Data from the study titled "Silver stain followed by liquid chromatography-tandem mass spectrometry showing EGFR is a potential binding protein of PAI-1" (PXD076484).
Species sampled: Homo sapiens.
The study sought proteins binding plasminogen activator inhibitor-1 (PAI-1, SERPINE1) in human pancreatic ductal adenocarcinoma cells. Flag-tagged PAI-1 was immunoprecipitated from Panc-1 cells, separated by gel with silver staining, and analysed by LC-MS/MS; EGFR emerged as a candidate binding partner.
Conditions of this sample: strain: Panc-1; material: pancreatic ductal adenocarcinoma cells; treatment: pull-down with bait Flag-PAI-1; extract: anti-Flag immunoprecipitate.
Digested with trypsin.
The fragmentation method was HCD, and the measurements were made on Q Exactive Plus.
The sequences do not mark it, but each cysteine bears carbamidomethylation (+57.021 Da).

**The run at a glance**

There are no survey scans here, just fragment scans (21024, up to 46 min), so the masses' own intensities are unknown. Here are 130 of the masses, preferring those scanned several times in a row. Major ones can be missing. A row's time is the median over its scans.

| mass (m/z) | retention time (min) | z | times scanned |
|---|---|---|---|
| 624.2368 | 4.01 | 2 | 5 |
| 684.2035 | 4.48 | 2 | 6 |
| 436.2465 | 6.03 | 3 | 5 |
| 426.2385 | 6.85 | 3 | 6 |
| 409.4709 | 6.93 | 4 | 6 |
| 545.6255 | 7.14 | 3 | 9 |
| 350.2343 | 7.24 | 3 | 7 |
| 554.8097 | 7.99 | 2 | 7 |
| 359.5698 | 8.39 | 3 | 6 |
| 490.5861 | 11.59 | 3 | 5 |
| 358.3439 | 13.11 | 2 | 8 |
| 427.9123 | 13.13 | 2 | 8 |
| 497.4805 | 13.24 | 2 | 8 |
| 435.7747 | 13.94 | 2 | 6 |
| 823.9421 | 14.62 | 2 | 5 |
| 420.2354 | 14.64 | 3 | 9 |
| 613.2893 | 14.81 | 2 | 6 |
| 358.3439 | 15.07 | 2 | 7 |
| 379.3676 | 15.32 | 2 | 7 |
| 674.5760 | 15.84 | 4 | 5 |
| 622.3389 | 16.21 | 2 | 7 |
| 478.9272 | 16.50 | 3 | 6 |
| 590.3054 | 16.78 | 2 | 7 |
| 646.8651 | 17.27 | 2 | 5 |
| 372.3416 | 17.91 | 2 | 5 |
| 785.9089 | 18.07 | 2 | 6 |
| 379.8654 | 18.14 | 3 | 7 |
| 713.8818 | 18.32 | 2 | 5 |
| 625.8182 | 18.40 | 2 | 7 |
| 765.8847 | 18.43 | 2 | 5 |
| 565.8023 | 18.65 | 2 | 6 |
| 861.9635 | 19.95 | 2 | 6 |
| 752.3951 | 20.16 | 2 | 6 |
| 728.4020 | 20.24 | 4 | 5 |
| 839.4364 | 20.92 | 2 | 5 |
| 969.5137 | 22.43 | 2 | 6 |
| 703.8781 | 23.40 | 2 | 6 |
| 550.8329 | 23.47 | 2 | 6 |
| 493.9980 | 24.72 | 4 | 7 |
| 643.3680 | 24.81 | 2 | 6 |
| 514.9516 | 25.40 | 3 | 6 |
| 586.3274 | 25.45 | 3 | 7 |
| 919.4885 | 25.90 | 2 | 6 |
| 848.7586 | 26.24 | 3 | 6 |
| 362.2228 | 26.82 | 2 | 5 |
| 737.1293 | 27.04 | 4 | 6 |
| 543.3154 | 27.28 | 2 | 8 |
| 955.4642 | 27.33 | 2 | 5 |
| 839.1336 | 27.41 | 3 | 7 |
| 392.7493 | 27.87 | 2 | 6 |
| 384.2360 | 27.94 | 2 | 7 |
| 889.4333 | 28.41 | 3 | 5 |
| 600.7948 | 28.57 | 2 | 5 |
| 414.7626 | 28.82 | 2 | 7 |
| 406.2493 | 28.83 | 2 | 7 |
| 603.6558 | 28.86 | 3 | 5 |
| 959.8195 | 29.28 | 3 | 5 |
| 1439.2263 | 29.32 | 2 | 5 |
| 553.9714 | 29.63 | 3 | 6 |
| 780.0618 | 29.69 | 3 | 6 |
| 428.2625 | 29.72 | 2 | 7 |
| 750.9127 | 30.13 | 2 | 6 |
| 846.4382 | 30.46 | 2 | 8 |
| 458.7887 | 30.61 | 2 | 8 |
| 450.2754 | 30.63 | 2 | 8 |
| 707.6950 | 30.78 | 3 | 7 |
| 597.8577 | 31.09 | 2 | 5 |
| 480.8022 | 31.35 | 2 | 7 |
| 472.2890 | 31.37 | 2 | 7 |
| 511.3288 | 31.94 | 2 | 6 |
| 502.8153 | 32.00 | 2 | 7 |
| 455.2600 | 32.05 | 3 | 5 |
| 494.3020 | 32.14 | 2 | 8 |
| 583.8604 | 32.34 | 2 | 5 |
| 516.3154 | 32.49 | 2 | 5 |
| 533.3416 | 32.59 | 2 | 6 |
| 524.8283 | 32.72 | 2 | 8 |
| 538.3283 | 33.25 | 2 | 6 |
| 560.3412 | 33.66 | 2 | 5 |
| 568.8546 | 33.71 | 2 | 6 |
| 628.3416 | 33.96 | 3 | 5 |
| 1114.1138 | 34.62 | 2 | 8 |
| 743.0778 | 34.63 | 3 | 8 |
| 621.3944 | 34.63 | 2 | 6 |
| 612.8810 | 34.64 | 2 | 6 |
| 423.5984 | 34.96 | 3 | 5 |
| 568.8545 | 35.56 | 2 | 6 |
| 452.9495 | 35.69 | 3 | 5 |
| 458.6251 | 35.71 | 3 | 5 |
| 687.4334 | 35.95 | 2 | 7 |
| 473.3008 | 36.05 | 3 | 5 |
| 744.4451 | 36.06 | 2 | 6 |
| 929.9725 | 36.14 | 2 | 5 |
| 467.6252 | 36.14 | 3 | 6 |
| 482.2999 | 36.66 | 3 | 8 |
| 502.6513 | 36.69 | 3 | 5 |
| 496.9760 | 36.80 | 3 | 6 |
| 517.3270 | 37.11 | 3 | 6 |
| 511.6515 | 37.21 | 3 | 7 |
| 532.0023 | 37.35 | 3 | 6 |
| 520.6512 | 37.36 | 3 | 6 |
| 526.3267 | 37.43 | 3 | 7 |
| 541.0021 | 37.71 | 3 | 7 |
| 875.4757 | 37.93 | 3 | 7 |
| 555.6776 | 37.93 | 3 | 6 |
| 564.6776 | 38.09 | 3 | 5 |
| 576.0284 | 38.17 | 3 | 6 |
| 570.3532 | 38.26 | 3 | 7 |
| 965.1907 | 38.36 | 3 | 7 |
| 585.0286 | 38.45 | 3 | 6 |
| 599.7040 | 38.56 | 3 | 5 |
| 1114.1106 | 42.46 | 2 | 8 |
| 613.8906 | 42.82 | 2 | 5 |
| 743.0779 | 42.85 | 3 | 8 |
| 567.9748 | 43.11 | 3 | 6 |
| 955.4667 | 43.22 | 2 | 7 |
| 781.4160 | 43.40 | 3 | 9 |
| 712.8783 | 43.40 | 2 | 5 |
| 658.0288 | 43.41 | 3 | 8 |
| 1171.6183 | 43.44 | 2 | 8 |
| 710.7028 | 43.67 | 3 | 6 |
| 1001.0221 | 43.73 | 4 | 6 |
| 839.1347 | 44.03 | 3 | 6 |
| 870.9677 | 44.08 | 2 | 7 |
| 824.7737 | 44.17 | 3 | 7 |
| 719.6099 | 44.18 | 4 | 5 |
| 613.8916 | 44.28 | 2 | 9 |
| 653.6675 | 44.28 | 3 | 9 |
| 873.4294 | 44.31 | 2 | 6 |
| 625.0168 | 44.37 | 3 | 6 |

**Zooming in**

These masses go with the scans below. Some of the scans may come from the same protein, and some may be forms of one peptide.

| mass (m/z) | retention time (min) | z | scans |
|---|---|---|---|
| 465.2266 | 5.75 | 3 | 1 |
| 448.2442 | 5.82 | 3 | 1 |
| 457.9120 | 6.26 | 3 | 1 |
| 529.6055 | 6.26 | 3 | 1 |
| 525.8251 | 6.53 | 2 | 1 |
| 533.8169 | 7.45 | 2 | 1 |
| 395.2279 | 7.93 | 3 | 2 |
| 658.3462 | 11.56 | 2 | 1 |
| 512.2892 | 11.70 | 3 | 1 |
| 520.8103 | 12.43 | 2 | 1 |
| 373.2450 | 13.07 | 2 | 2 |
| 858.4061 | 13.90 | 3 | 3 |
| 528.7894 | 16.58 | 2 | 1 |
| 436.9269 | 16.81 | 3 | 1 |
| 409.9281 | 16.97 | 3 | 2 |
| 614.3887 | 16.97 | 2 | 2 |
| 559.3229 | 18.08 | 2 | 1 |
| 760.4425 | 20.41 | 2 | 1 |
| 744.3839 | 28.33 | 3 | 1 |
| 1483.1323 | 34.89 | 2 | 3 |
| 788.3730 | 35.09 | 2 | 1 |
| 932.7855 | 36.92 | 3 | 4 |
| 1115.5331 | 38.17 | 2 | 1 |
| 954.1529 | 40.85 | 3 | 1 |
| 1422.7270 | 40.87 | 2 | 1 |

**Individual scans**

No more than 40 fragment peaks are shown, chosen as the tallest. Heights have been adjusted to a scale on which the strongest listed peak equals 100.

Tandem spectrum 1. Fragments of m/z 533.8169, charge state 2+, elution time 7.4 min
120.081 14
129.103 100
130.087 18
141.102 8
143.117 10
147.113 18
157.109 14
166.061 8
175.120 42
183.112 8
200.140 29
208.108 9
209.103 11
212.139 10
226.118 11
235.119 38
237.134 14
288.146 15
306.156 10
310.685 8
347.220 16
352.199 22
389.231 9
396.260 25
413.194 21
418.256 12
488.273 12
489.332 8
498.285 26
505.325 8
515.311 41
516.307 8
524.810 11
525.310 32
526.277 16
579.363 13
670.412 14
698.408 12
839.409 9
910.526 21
Explained peaks:
- 175.12: y1 +R
- 579.36: y5
- 910.53: y8 +PPH
- 488.27: b4
- 698.41: b6 +PL
- 157.11: y1-H2O
- 352.20: y3-NH3
- 237.13: b2-NH3
- 389.23: b7-H2O++
- 670.41: a6
- 524.81: p-H2O++
- 525.31: p-NH3++
Best hit: RPPHPLPPR (confidence 99%)
Source protein: Nucleoprotein TPR (TPR, P12270)

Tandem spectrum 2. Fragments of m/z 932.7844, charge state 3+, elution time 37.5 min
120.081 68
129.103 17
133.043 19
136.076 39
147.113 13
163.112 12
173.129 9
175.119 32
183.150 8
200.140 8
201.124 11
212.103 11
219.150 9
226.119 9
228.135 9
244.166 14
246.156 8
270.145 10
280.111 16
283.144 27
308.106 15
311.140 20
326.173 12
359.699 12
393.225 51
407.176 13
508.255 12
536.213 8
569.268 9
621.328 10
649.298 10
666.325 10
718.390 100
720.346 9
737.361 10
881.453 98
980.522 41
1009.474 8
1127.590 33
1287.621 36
Explained peaks:
- 175.12: y1 +R
- 246.16: y2 +A
- 393.23: y3 +F
- 508.26: y4 +D
- 718.39: y6 +PL
- 359.70: y6++
- 881.45: y7 +Y
- 980.52: y8 +V
- 1127.59: y9 +F
- 1287.62: y10 +C
- 311.14: b2 +YF
- 666.33: b6
- 737.36: b7 +A
- 1009.47: b11
- 536.21: b5-NH3
- 649.30: b6-NH3
- 283.14: a2
- 173.13: internal-SL-CO
- 200.14: internal-NL-CO
- 201.12: internal-SL
- 228.14: internal-NL
- 280.11: internal-CF-CO
- 308.11: internal-CF
- 326.17: internal-PLD
- 407.18: internal-CFV
- 120.08: imm(F)
- 133.04: imm(C(cam))
- 136.08: imm(Y)
Best hit: YFAGNLASGGAAGATSLCFVYPLDFAR (confidence 99%)
Source protein: ADP/ATP translocase 2 (SLC25A5, P05141) (or a close relative)

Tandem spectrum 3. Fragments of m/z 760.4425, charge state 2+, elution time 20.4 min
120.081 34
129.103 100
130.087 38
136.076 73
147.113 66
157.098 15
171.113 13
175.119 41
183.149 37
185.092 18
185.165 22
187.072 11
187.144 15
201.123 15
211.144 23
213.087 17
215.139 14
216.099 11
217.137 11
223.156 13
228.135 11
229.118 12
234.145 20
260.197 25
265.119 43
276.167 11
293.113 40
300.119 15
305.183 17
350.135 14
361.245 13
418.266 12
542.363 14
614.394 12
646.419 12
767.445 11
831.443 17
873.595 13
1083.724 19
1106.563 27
Explained peaks:
- 147.11: y1 +K
- 260.20: y2 +L
- 361.25: y3 +T
- 646.42: y6 +TLA
- 1083.72: y10
- 542.36: y10++
- 614.39: y12++ +GS
- 293.11: b2 +YE
- 350.14: b3 +G
- 129.10: y1-H2O
- 130.09: y1-NH3
- 265.12: a2
- 136.08: imm(Y)
Best hit: YEGSPIKVTLATLK (confidence 99%)
Source protein: Nucleophosmin (NPM1, P06748)

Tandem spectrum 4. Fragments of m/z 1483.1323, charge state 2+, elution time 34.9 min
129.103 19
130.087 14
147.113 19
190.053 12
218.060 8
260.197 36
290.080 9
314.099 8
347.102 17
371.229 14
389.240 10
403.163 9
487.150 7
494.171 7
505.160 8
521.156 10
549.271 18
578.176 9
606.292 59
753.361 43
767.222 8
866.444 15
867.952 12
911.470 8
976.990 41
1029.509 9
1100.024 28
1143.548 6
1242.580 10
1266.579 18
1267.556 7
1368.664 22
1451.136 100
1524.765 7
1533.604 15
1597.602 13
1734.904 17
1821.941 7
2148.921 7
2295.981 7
Explained peaks:
- 147.11: y1 +K
- 260.20: y2 +L
- 389.24: y3 +E
- 549.27: y4 +C
- 606.29: y5 +G
- 753.36: y6 +F
- 866.44: y7 +L
- 1029.51: y8 +Y
- 1143.55: y9 +N
- 1368.66: y11 +PQ
- 1524.77: y12 +R
- 1734.90: y14 +PL
- 867.95: y14++
- 1821.94: y15 +S
- 911.47: y15++
- 976.99: y16++ +M
- 1100.02: y18++ +MD
- 1266.58: y21++ +SMD
- 190.05: b1 +[+42.0106]-M[+15.9949]
- 521.16: b4 +EDS
- 767.22: b6 +MD
- 1597.60: b13
- 129.10: y1-H2O
- 130.09: y1-NH3
- 371.23: y3-H2O
- 1533.60: b13-CH4SO
- 2295.98: b19-CH4SO
- 1451.14: p-CH4SO++
- 218.06: internal-GC
- 290.08: internal-CE
- 347.10: internal-GCE
- 403.16: internal-CEL
- 494.17: internal-FGCE
Best hit: [+42.0106]-M[+15.9949]EDSMDMDMSPLRPQNYLFGCELK (confidence 50%) / [+42.0106]-MEDSM[+15.9949]DMDMSPLRPQNYLFGCELK (confidence 50%)
These differ only in where the modification sits.
Source protein: Nucleophosmin (NPM1, P06748)

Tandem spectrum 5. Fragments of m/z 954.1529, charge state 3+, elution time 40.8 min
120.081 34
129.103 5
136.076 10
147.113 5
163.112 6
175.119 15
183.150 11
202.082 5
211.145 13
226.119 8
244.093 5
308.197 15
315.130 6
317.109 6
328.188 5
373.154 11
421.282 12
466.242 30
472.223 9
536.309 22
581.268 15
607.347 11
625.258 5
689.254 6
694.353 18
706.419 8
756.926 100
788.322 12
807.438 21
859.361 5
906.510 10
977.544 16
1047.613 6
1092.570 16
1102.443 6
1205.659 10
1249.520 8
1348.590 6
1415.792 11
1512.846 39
Explained peaks:
- 175.12: y1 +R
- 466.24: y3 +YQ
- 581.27: y4 +D
- 694.35: y5 +I
- 807.44: y6 +L
- 906.51: y7 +V
- 977.54: y8 +A
- 1092.57: y9 +D
- 1205.66: y10 +L
- 1415.79: y12 +PL
- 1512.85: y13 +P
- 756.93: y13++
- 202.08: b2 +SN
- 317.11: b3 +D
- 689.25: b6 +PQM[+15.9949]
- 788.32: b7 +V
- 859.36: b8 +A
- 1102.44: b10 +EN
- 1249.52: b11 +F
- 1348.59: b12 +V
- 625.26: b6-CH4SO
- 183.15: internal-PL-CO
- 211.15: internal-PL
- 226.12: internal-PQ
- 244.09: internal-EN
- 308.20: internal-PPL
- 315.13: internal-AEN
- 373.15: internal-PQM[+15.9949]
- 421.28: internal-PPLL
- 472.22: internal-PQM[+15.9949]V
- 536.31: internal-PPLLD
- 607.35: internal-PPLLDA
- 120.08: imm(F)
- 136.08: imm(Y)
Best hit: SNDPQM[+15.9949]VAENFVPPLLDAVLIDYQR (confidence 90%)
Source protein: Exportin-1 (XPO1, O14980)

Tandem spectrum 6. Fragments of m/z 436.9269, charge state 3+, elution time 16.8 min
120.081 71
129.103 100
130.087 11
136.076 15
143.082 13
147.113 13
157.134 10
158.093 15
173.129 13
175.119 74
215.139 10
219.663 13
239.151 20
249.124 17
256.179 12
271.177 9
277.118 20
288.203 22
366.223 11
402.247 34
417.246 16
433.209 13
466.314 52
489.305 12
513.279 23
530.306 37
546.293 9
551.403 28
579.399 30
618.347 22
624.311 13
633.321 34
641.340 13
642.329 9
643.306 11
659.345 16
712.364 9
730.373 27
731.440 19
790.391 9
Explained peaks:
- 175.12: y1 +R
- 417.25: y3 +LE
- 546.29: y4 +E
- 633.32: y5 +S
- 730.37: y6 +P
- 256.18: b2 +VR
- 466.31: b4 +PL
- 579.40: b5 +L
- 158.09: y1-NH3
- 712.36: y6-H2O
- 239.15: b2-NH3
- 551.40: a5
Best hit: VRPLLPSELER (confidence 98%)
Source protein: Kinesin-like protein KIF20A (KIF20A, O95235)
Probable co-eluting peptide: IKFEMEQNLR, charge 3, m/z 436.56; its peaks: y2 288.20, y3 402.25, y4 530.31, y5 659.35, y6 790.39

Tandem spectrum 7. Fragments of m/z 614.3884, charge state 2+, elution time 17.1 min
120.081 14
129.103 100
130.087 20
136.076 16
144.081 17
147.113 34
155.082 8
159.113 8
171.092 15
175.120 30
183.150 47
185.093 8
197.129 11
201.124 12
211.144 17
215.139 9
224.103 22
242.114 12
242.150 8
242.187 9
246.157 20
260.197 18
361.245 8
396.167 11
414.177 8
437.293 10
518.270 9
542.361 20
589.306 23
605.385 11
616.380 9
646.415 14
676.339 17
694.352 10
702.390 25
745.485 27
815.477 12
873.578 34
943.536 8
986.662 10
Compared with scan 3, this peptide measures about 292.11 Da lighter. Shared peaks include that scan's y1, y2, y3, y6 and y10++.
Explained peaks:
- 147.11: y1 +K
- 260.20: y2 +L
- 361.25: y3 +T
- 646.42: y6 +TLA
- 745.49: y7 +V
- 873.58: y8 +K
- 437.29: y8++
- 986.66: y9 +I
- 542.36: y10++ +P
- 242.11: b3 +GSP
- 129.10: y1-H2O
- 130.09: y1-NH3
- 242.19: y2-H2O
- 224.10: b3-H2O
- 605.39: p-H2O++
Best hit: GSPIKVTLATLK (confidence 99%)
Source protein: Nucleophosmin (NPM1, P06748)

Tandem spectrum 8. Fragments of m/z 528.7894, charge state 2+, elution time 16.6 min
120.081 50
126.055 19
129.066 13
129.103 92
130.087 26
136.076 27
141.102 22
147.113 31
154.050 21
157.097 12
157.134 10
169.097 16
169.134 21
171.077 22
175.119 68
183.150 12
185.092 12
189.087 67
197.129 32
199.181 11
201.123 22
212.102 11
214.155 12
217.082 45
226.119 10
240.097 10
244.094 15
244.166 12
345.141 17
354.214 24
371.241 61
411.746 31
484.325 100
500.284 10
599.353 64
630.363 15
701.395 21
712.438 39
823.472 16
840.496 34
Explained peaks:
- 175.12: y1 +R
- 371.24: y3 +PV
- 484.33: y4 +L
- 599.35: y5 +D
- 712.44: y6 +L
- 840.50: y7 +Q
- 217.08: b2 +SE
- 345.14: b3 +Q
- 354.21: y3-NH3
- 823.47: y7-NH3
- 411.75: y7-H2O++
- 189.09: a2
- 169.13: internal-PV-CO
- 197.13: internal-PV
Best hit: SEQLDLPVR (confidence 99%)
Source protein: Importin-7 (IPO7, O95373)

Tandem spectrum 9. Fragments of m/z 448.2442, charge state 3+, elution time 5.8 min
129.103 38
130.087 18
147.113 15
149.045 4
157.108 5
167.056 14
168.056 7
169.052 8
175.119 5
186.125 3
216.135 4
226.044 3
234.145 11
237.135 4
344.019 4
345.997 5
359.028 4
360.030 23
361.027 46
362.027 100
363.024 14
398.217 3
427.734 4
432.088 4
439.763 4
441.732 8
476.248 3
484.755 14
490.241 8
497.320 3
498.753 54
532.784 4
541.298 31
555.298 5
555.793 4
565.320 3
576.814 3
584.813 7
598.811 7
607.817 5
Explained peaks:
- 147.11: y1 +K
- 234.15: y2 +S
- 398.22: b7++
- 441.73: b8++ +S
- 498.75: b9++ +N
- 555.30: b10++ +I
- 598.81: b11++ +S
- 129.10: y1-H2O
- 130.09: y1-NH3
- 216.14: y2-H2O
- 584.81: y11-H2O++
- 237.14: b2-NH3
- 490.24: b9-NH3++
Best hit: RPSRPSNSNISK (confidence 90%)
Source protein: Putative ATP-dependent RNA helicase DHX57 (DHX57, Q6P158)

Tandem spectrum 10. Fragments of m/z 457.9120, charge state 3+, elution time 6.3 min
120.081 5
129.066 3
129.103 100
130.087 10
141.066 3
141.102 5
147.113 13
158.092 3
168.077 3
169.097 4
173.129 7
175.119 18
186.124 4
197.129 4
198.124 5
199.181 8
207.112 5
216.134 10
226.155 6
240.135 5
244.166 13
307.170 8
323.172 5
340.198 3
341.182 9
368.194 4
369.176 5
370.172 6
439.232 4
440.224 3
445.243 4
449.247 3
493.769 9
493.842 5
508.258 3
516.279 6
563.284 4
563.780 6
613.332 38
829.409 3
Explained peaks:
- 147.11: y1 +K
- 244.17: y2 +P
- 445.24: y4 +SN
- 516.28: y5 +A
- 613.33: y6 +P
- 307.17: y6++
- 493.77: y10++
- 129.10: y1-H2O
- 130.09: y1-NH3
- 226.16: y2-H2O
- 340.20: y3-H2O
- 341.18: y3-NH3
- 449.25: y9-H2O++
- 168.08: b2-H2O
- 368.19: b4-H2O
- 369.18: b4-NH3
- 439.23: b5-H2O
- 158.09: a2
- 370.17: internal-PASN
Best hit: QGSLASSKPASNPK (confidence 90%)
Source protein: A-kinase anchor protein 11 (AKAP11, Q9UKA4)

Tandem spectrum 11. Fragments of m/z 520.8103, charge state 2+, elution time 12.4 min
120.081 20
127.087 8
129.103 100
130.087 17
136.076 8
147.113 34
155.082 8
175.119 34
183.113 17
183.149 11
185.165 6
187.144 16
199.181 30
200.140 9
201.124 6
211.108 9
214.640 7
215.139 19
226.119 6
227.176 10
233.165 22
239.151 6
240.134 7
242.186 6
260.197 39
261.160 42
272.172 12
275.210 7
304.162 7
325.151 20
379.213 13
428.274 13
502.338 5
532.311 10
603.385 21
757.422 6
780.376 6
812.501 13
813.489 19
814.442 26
Explained peaks:
- 147.11: y1 +K
- 260.20: y2 +I
- 532.31: y5 +GNT
- 757.42: y7 +PQ
- 379.21: y7++
- 814.44: y8 +G
- 227.18: b2 +IL
- 129.10: y1-H2O
- 130.09: y1-NH3
- 242.19: y2-H2O
- 199.18: a2
Best hit: ILGPQGNTIK (confidence 85%)
Source protein: KH domain-containing, RNA-binding, signal transduction-associated protein 1 (KHDRBS1, Q07666)

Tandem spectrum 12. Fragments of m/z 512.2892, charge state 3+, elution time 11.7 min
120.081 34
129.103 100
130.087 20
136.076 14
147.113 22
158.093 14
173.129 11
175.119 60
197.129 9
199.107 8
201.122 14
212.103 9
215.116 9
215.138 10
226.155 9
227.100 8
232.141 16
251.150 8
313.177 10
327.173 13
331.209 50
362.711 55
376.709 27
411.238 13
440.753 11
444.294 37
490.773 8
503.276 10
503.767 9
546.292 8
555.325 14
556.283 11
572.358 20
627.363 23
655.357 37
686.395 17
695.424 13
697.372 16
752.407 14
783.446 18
Explained peaks:
- 175.12: y1 +R
- 232.14: y2 +G
- 331.21: y3 +V
- 444.29: y4 +I
- 686.40: y6 +NQ
- 783.45: y7 +P
- 440.75: y8++ +P
- 556.28: b4
- 655.36: b5 +V
- 752.41: b6 +P
- 376.71: b6++
- 158.09: y1-NH3
- 215.12: y2-NH3
- 555.33: y5-NH3
- 627.36: a5
- 197.13: internal-VP
- 212.10: internal-PN
- 120.08: imm(F)
Best hit: FKHE[+14.0157]VPPNQIVGR (confidence 55%) / FK[+14.0157]HEVPPNQIVGR (confidence 30%)
These differ only in where the modification sits.
Source protein: Putative ATP-dependent RNA helicase DHX57 (DHX57, Q6P158)

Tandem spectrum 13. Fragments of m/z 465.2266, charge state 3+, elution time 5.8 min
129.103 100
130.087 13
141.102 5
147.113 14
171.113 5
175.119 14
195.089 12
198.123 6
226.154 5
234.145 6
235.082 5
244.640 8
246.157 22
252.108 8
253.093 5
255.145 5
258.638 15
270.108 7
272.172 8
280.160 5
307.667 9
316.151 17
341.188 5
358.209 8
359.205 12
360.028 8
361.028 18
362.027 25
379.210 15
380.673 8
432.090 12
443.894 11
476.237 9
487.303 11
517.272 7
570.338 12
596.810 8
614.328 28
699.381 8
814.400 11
Explained peaks:
- 175.12: y1 +R
- 272.17: y2 +P
- 359.21: y3 +S
- 487.30: y4 +K
- 195.09: b2 +HG
- 379.21: b4 +LA
- 258.64: b5++ +H
- 316.15: b6++ +D
- 380.67: b7++ +E
- 255.15: y2-NH3
- 570.34: y5-CH4SO
- 699.38: y6-CH4SO
- 443.89: p-CH4SO+++
Best hit: HGLAHDEM[+15.9949]KSPR (confidence 99%)
Source protein: Thyroid hormone receptor-associated protein 3 (THRAP3, Q9Y2W1)

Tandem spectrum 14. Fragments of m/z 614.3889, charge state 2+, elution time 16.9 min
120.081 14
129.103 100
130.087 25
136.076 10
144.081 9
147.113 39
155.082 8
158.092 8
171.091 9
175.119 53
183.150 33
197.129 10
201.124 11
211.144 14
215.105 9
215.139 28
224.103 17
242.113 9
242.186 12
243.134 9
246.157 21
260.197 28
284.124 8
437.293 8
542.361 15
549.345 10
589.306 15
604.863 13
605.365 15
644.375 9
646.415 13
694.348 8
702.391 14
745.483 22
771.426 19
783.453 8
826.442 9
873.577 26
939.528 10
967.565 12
Same precursor as scan 7 and at about the same time. Shared peaks include that scan's b3, y1, y2, y6, y7, y8, y8++ and y10++.
Explained peaks:
- 147.11: y1 +K
- 260.20: y2 +L
- 646.42: y6
- 745.48: y7 +V
- 873.58: y8 +K
- 437.29: y8++
- 542.36: y10++ +PI
- 242.11: b3 +GSP
- 129.10: y1-H2O
- 130.09: y1-NH3
- 242.19: y2-H2O
- 224.10: b3-H2O
Best hit: GSPIKVTLATLK (confidence 99%)
Source protein: Nucleophosmin (NPM1, P06748)

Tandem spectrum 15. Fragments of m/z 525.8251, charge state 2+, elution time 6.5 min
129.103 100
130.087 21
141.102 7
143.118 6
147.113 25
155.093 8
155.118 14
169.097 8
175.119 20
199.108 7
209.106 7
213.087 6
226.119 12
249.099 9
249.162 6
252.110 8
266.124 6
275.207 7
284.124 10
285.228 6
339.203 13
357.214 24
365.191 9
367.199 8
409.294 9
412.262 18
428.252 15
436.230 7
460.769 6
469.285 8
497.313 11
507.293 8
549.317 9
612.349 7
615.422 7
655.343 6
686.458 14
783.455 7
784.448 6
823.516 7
Explained peaks:
- 147.11: y1 +K
- 275.21: y2 +K
- 615.42: y5 +LLN
- 686.46: y6 +A
- 823.52: y7 +H
- 412.26: y7++
- 469.29: y8++ +N
- 365.19: b3 +INH
- 436.23: b4 +A
- 549.32: b5 +L
- 129.10: y1-H2O
- 130.09: y1-NH3
- 460.77: y8-NH3++
Best hit: INHALLNKK (confidence 99%)
Source protein: Unconventional myosin-IXb (MYO9B, Q13459)

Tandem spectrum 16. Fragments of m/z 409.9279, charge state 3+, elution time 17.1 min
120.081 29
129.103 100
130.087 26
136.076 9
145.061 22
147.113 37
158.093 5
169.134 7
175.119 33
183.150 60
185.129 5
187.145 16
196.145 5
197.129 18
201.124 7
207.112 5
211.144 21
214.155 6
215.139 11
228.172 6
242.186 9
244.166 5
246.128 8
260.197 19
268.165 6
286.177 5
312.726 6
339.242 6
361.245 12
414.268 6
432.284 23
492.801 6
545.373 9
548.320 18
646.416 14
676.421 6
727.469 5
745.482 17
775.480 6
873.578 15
The same neutral mass as scan 7, in a different charge state and at about the same time. The peaks in common include that scan's y1, y2, y3, y6, y7 and y8.
Explained peaks:
- 147.11: y1 +K
- 260.20: y2 +L
- 361.25: y3 +T
- 432.28: y4 +A
- 646.42: y6 +TL
- 745.48: y7 +V
- 873.58: y8 +K
- 145.06: b2 +GS
- 129.10: y1-H2O
- 130.09: y1-NH3
- 242.19: y2-H2O
- 414.27: y4-H2O
- 727.47: y7-H2O
- 268.17: internal-TLA-H2O
- 286.18: internal-TLA
- 339.24: internal-PIK
Best hit: GSPIKVTLATLK (confidence 99%)
Source protein: Nucleophosmin (NPM1, P06748)

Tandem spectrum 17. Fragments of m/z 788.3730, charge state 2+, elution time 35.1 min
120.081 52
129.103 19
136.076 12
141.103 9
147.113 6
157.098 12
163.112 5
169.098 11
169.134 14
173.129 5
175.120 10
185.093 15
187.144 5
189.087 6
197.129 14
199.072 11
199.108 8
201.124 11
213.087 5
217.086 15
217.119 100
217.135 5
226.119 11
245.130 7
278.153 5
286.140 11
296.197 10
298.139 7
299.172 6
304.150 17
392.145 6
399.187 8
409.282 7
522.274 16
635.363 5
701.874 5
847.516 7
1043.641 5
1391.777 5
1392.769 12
Explained peaks:
- 217.12: y2 +PT
- 304.15: y3 +S
- 199.11: y2-H2O
- 286.14: y3-H2O
- 392.15: internal-FED
- 120.08: imm(F)
Best hit: MKFDVFEDFISPT (confidence 60%)
Source protein: Importin-7 (IPO7, O95373), if the peptide is right

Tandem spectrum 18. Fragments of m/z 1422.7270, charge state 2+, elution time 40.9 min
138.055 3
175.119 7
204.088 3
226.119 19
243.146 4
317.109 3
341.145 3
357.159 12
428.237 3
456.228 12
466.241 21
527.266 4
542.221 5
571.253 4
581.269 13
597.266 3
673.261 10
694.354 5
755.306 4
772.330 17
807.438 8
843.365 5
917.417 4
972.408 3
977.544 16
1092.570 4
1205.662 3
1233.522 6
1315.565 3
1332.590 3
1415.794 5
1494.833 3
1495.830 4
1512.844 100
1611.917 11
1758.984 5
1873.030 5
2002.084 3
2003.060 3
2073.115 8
Relative to scan 5, this peptide measures about 16.00 Da lighter. Recurring here: scan 5's y4, y5, y6, y8, y9, y10, y12 and y13. Shifted by that mass: that scan's b6 to 673.26, b7 to 772.33, b8 to 843.37, b11 to 1233.52, b12 to 1332.59.
Explained peaks:
- 175.12: y1 +R
- 466.24: y3 +YQ
- 581.27: y4 +D
- 694.35: y5 +I
- 807.44: y6 +L
- 977.54: y8 +AV
- 1092.57: y9 +D
- 1205.66: y10 +L
- 1415.79: y12 +PL
- 1512.84: y13 +P
- 1611.92: y14 +V
- 1758.98: y15 +F
- 1873.03: y16 +N
- 2002.08: y17 +E
- 2073.12: y18 +A
- 317.11: b3 +SND
- 542.22: b5 +PQ
- 673.26: b6 +M
- 772.33: b7 +V
- 843.37: b8 +A
- 972.41: b9 +E
- 1233.52: b11 +NF
- 1332.59: b12 +V
- 1494.83: y13-H2O
- 1495.83: y13-NH3
- 755.31: b7-NH3
- 1315.57: b12-NH3
- 226.12: internal-PQ
- 341.15: internal-DPQ
- 357.16: internal-PQM
- 456.23: internal-PQMV
- 527.27: internal-PQMVA
Best hit: SNDPQMVAENFVPPLLDAVLIDYQR (confidence 90%)
Source protein: Exportin-1 (XPO1, O14980)

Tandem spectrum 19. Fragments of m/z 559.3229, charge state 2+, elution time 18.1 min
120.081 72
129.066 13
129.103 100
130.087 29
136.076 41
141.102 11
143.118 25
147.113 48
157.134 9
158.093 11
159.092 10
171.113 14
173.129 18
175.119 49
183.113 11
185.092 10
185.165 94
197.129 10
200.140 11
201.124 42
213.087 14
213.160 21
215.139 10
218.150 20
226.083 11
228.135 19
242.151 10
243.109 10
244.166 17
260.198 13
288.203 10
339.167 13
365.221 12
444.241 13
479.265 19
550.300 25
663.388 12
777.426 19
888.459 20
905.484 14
Explained peaks:
- 147.11: y1 +K
- 218.15: y2 +A
- 365.22: y3 +F
- 479.27: y4 +N
- 550.30: y5 +A
- 663.39: y6 +L
- 777.43: y7 +N
- 905.48: y8 +Q
- 213.16: b2 +VI
- 129.10: y1-H2O
- 130.09: y1-NH3
- 200.14: y2-H2O
- 201.12: y2-NH3
- 888.46: y8-NH3
- 185.17: a2
- 228.14: internal-NL
- 242.15: internal-IQ
- 243.11: internal-QN
- 120.08: imm(F)
Best hit: VIQNLANFAK (confidence 99%)
Source protein: Ras GTPase-activating protein nGAP (RASAL2, Q9UJF2)

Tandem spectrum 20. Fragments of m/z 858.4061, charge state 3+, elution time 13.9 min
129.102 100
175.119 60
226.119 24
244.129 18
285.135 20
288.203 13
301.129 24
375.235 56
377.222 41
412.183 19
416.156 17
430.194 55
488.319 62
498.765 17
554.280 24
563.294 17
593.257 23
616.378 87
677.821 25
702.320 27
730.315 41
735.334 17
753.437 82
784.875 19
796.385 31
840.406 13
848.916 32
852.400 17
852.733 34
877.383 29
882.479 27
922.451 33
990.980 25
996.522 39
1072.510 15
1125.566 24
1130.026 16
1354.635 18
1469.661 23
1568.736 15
Explained peaks:
- 175.12: y1 +R
- 288.20: y2 +L
- 375.24: y3 +S
- 488.32: y4 +L
- 616.38: y5 +Q
- 753.44: y6 +H
- 377.22: y6++
- 882.48: y7 +E
- 996.52: y8 +N
- 498.77: y8++
- 1125.57: y9 +E
- 1354.64: y11 +ND
- 677.82: y11++
- 1469.66: y12 +D
- 735.33: y12++
- 1568.74: y13 +V
- 784.88: y13++
- 848.92: y14++ +K
- 922.45: y15++ +F
- 990.98: y16++ +H
- 1072.51: y17++ +Y
- 1130.03: y18++ +D
- 796.39: y19+++ +K
- 430.19: b4
- 593.26: b5 +Y
- 730.32: b6 +H
- 877.38: b7 +F
- 554.28: y9-H2O++
- 840.41: y14-NH3++
- 412.18: b4-H2O
- 702.32: a6
- 852.40: p-H2O+++
- 852.73: p-NH3+++
- 244.13: internal-DK
- 285.14: internal-HF
- 301.13: internal-YH
- 416.16: internal-DYH
Best hit: ADKDYHFKVDNDENEHQLSLR (confidence 99%)
Source protein: Nucleophosmin (NPM1, P06748)

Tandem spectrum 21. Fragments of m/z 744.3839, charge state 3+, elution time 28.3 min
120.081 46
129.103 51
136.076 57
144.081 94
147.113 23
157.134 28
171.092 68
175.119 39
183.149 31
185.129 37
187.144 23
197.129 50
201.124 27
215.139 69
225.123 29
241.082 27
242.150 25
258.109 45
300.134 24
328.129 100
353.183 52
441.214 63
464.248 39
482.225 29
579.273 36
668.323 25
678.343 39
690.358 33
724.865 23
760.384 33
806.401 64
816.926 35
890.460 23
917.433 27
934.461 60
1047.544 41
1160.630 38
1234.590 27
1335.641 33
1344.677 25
Explained peaks:
- 147.11: y1 +K
- 890.46: y7
- 1234.59: y10 +SQE
- 1335.64: y11 +T
- 668.32: y11++
- 724.87: y12++ +L
- 760.38: y13++ +A
- 816.93: y14++ +I
- 129.10: y1-H2O
- 225.12: b2-H2O
- 353.18: b3-H2O
- 482.23: b4-H2O
- 215.14: a2
Best hit: ELQEVIALTSQELEESREK (confidence 90%)
Source protein: Golgin subfamily A member 3 (GOLGA3, Q08378)

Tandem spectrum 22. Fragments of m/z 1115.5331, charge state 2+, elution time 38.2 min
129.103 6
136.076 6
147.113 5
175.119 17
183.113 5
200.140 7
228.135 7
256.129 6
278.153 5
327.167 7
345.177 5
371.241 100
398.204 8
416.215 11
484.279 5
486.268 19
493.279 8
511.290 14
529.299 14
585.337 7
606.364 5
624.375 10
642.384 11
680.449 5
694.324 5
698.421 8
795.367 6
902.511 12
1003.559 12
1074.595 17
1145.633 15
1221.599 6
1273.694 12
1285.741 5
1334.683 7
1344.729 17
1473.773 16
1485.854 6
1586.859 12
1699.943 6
Explained peaks:
- 147.11: y1 +K
- 278.15: y2 +M
- 694.32: y6
- 1221.60: y11
- 1334.68: y12 +L
- 129.10: y1-H2O
- 136.08: imm(Y)
Best hit: YSGSQMEILANQLTGLMDMK (confidence 90%)
Source protein: Sortilin-related receptor (SORL1, Q92673)
Probable co-eluting peptide: ATTAALLLEAQAATGFLVDPVR, charge 2, m/z 1114.62; its peaks: y1 175.12, b4 345.18, y3 371.24, b5 416.22, y4 486.27, b6 529.30, y5 585.34, b7 642.38, y6 698.42, y8 902.51, y9 1003.56, y10 1074.60, y11 1145.63, y12 1273.69, y13 1344.73, y14 1473.77, y15 1586.86, y16 1699.94

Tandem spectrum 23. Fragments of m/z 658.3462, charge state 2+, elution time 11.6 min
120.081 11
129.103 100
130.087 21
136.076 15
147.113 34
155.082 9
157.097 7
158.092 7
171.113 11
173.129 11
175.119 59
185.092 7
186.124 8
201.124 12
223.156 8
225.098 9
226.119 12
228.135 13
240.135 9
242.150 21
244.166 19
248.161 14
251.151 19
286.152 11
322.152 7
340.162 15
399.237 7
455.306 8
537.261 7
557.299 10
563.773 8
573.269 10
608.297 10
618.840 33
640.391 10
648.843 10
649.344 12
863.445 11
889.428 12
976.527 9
Explained peaks:
- 147.11: y1 +K
- 248.16: y2 +T
- 863.45: y7
- 976.53: y8 +L
- 557.30: y9++ +H
- 340.16: b3 +TTH
- 129.10: y1-H2O
- 130.09: y1-NH3
- 185.09: b2-H2O
- 322.15: b3-H2O
- 649.34: p-H2O++
- 120.08: imm(F)
Best hit: TTHLMFHTVTK (confidence 99%)
Source protein: AT-rich interactive domain-containing protein 2 (ARID2, Q68CP9)

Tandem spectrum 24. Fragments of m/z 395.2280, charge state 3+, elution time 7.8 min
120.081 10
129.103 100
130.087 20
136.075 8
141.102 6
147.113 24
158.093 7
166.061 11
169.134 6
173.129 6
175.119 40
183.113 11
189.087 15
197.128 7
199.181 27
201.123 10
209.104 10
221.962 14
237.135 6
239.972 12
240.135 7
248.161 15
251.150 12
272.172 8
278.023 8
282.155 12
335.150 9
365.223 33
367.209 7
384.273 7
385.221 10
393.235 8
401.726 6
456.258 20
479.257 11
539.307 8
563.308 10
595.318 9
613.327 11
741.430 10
Explained peaks:
- 147.11: y1 +K
- 248.16: y2 +T
- 385.22: y3 +H
- 613.33: y5 +EV
- 741.43: y6 +K
- 479.26: y8++ +SE
- 129.10: y1-H2O
- 130.09: y1-NH3
- 367.21: y3-H2O
- 595.32: y5-H2O
- 199.18: a2
Best hit: LLSEKEVHTK (confidence 99%)
Source protein: Nucleoprotein TPR (TPR, P12270)

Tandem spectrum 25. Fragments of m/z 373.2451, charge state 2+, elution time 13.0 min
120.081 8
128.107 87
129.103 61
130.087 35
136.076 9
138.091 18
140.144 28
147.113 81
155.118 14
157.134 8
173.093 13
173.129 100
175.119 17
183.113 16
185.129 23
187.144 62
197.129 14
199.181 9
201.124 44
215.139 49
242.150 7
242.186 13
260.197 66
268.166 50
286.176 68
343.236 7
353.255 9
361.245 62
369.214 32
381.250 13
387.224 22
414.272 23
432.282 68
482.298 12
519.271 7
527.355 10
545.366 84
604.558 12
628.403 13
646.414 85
Relative to scan 16, the neutral mass is about 482.29 Da lighter. The peaks in common include that scan's y1, y2, y3, y4 and y6.
Explained peaks:
- 147.11: y1 +K
- 260.20: y2 +L
- 361.25: y3 +T
- 432.28: y4 +A
- 545.37: y5 +L
- 646.41: y6 +T
- 201.12: b2 +VT
- 129.10: y1-H2O
- 130.09: y1-NH3
- 242.19: y2-H2O
- 343.24: y3-H2O
- 414.27: y4-H2O
- 527.36: y5-H2O
- 628.40: y6-H2O
- 183.11: b2-H2O
- 173.13: a2
- 157.13: internal-LA-CO
- 173.09: internal-AT
- 185.13: internal-LA
- 187.14: internal-TL-CO
- 197.13: internal-TL-H2O
- 215.14: internal-TL
- 268.17: internal-TLA-H2O
- 286.18: internal-TLA
- 387.22: internal-TLAT
Best hit: VTLATLK (confidence 99%)
Source protein: Nucleophosmin (NPM1, P06748)

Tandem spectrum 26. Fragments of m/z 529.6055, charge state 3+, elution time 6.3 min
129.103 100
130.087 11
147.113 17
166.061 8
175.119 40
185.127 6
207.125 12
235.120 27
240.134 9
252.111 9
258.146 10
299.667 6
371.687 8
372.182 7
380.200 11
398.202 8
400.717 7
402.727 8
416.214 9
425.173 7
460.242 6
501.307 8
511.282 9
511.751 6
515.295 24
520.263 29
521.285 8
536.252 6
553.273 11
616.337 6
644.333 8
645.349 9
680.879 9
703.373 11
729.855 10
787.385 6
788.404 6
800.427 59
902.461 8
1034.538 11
Explained peaks:
- 175.12: y1 +R
- 515.30: y5
- 616.34: y6 +T
- 703.37: y7 +S
- 800.43: y8 +P
- 400.72: y8++
- 1034.54: y10 +PH
- 729.86: y14++
- 416.21: b4
- 553.27: b5 +H
- 787.39: b7 +PH
- 299.67: y6-H2O++
- 460.24: y9-H2O++
- 398.20: b4-H2O
- 536.25: b5-NH3
- 207.13: internal-HP-CO
- 235.12: internal-HP
Best hit: KATDHPHPSTPATAR (confidence 99%)
Source protein: Citron Rho-interacting kinase (CIT, O14578)

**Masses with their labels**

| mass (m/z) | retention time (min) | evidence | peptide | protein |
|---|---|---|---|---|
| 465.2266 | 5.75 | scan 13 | HGLAHDEM[+15.9949]KSPR | THRAP3 |
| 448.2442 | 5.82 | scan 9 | RPSRPSNSNISK | DHX57 |
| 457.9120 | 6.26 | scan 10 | QGSLASSKPASNPK | AKAP11 |
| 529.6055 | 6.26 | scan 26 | KATDHPHPSTPATAR | CIT |
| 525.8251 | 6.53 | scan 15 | INHALLNKK | MYO9B |
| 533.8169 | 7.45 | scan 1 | RPPHPLPPR | TPR |
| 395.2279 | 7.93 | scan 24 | LLSEKEVHTK | TPR |
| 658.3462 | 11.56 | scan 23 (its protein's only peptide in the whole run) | TTHLMFHTVTK | ARID2 (rests on one peptide) |
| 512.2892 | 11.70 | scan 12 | FKHE[+14.0157]VPPNQIVGR (site uncertain) | DHX57 |
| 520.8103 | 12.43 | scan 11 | ILGPQGNTIK | KHDRBS1 |
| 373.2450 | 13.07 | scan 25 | VTLATLK | NPM1 |
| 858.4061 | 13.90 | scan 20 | ADKDYHFKVDNDENEHQLSLR | NPM1 |
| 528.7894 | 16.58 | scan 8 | SEQLDLPVR | IPO7 |
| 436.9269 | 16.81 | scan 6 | VRPLLPSELER | KIF20A |
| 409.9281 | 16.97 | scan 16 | GSPIKVTLATLK | NPM1 |
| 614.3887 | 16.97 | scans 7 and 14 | GSPIKVTLATLK | NPM1 |
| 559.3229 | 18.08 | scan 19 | VIQNLANFAK | RASAL2 |
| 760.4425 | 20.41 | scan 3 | YEGSPIKVTLATLK | NPM1 |
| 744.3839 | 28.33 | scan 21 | ELQEVIALTSQELEESREK | GOLGA3 |
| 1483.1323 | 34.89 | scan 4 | [+42.0106]-M[+15.9949]EDSMDMDMSPLRPQNYLFGCELK (site uncertain) | NPM1 |
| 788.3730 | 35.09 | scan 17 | MKFDVFEDFISPT (uncertain) | IPO7, if the peptide is right |
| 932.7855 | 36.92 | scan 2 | YFAGNLASGGAAGATSLCFVYPLDFAR | SLC25A5 (or a close relative) |
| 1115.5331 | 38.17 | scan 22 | YSGSQMEILANQLTGLMDMK | SORL1 |
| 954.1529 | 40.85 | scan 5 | SNDPQM[+15.9949]VAENFVPPLLDAVLIDYQR | XPO1 |
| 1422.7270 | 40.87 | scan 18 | SNDPQMVAENFVPPLLDAVLIDYQR | XPO1 |

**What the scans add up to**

- Scans 1 and 24: 2 peptides of Nucleoprotein TPR (TPR, P12270). These scans cover residues 1357-1366 and 2076-2084 of its 2363 residues.
- Scans 3, 4, 7, 14, 16, 20 and 25: 5 peptides of Nucleophosmin (NPM1, P06748). These scans cover residues 1-45 and 67-80 of its 294 residues.
- Scans 9 and 12: 2 peptides of Putative ATP-dependent RNA helicase DHX57 (DHX57, Q6P158). These scans cover residues 72-83 and 321-333 of its 1386 residues.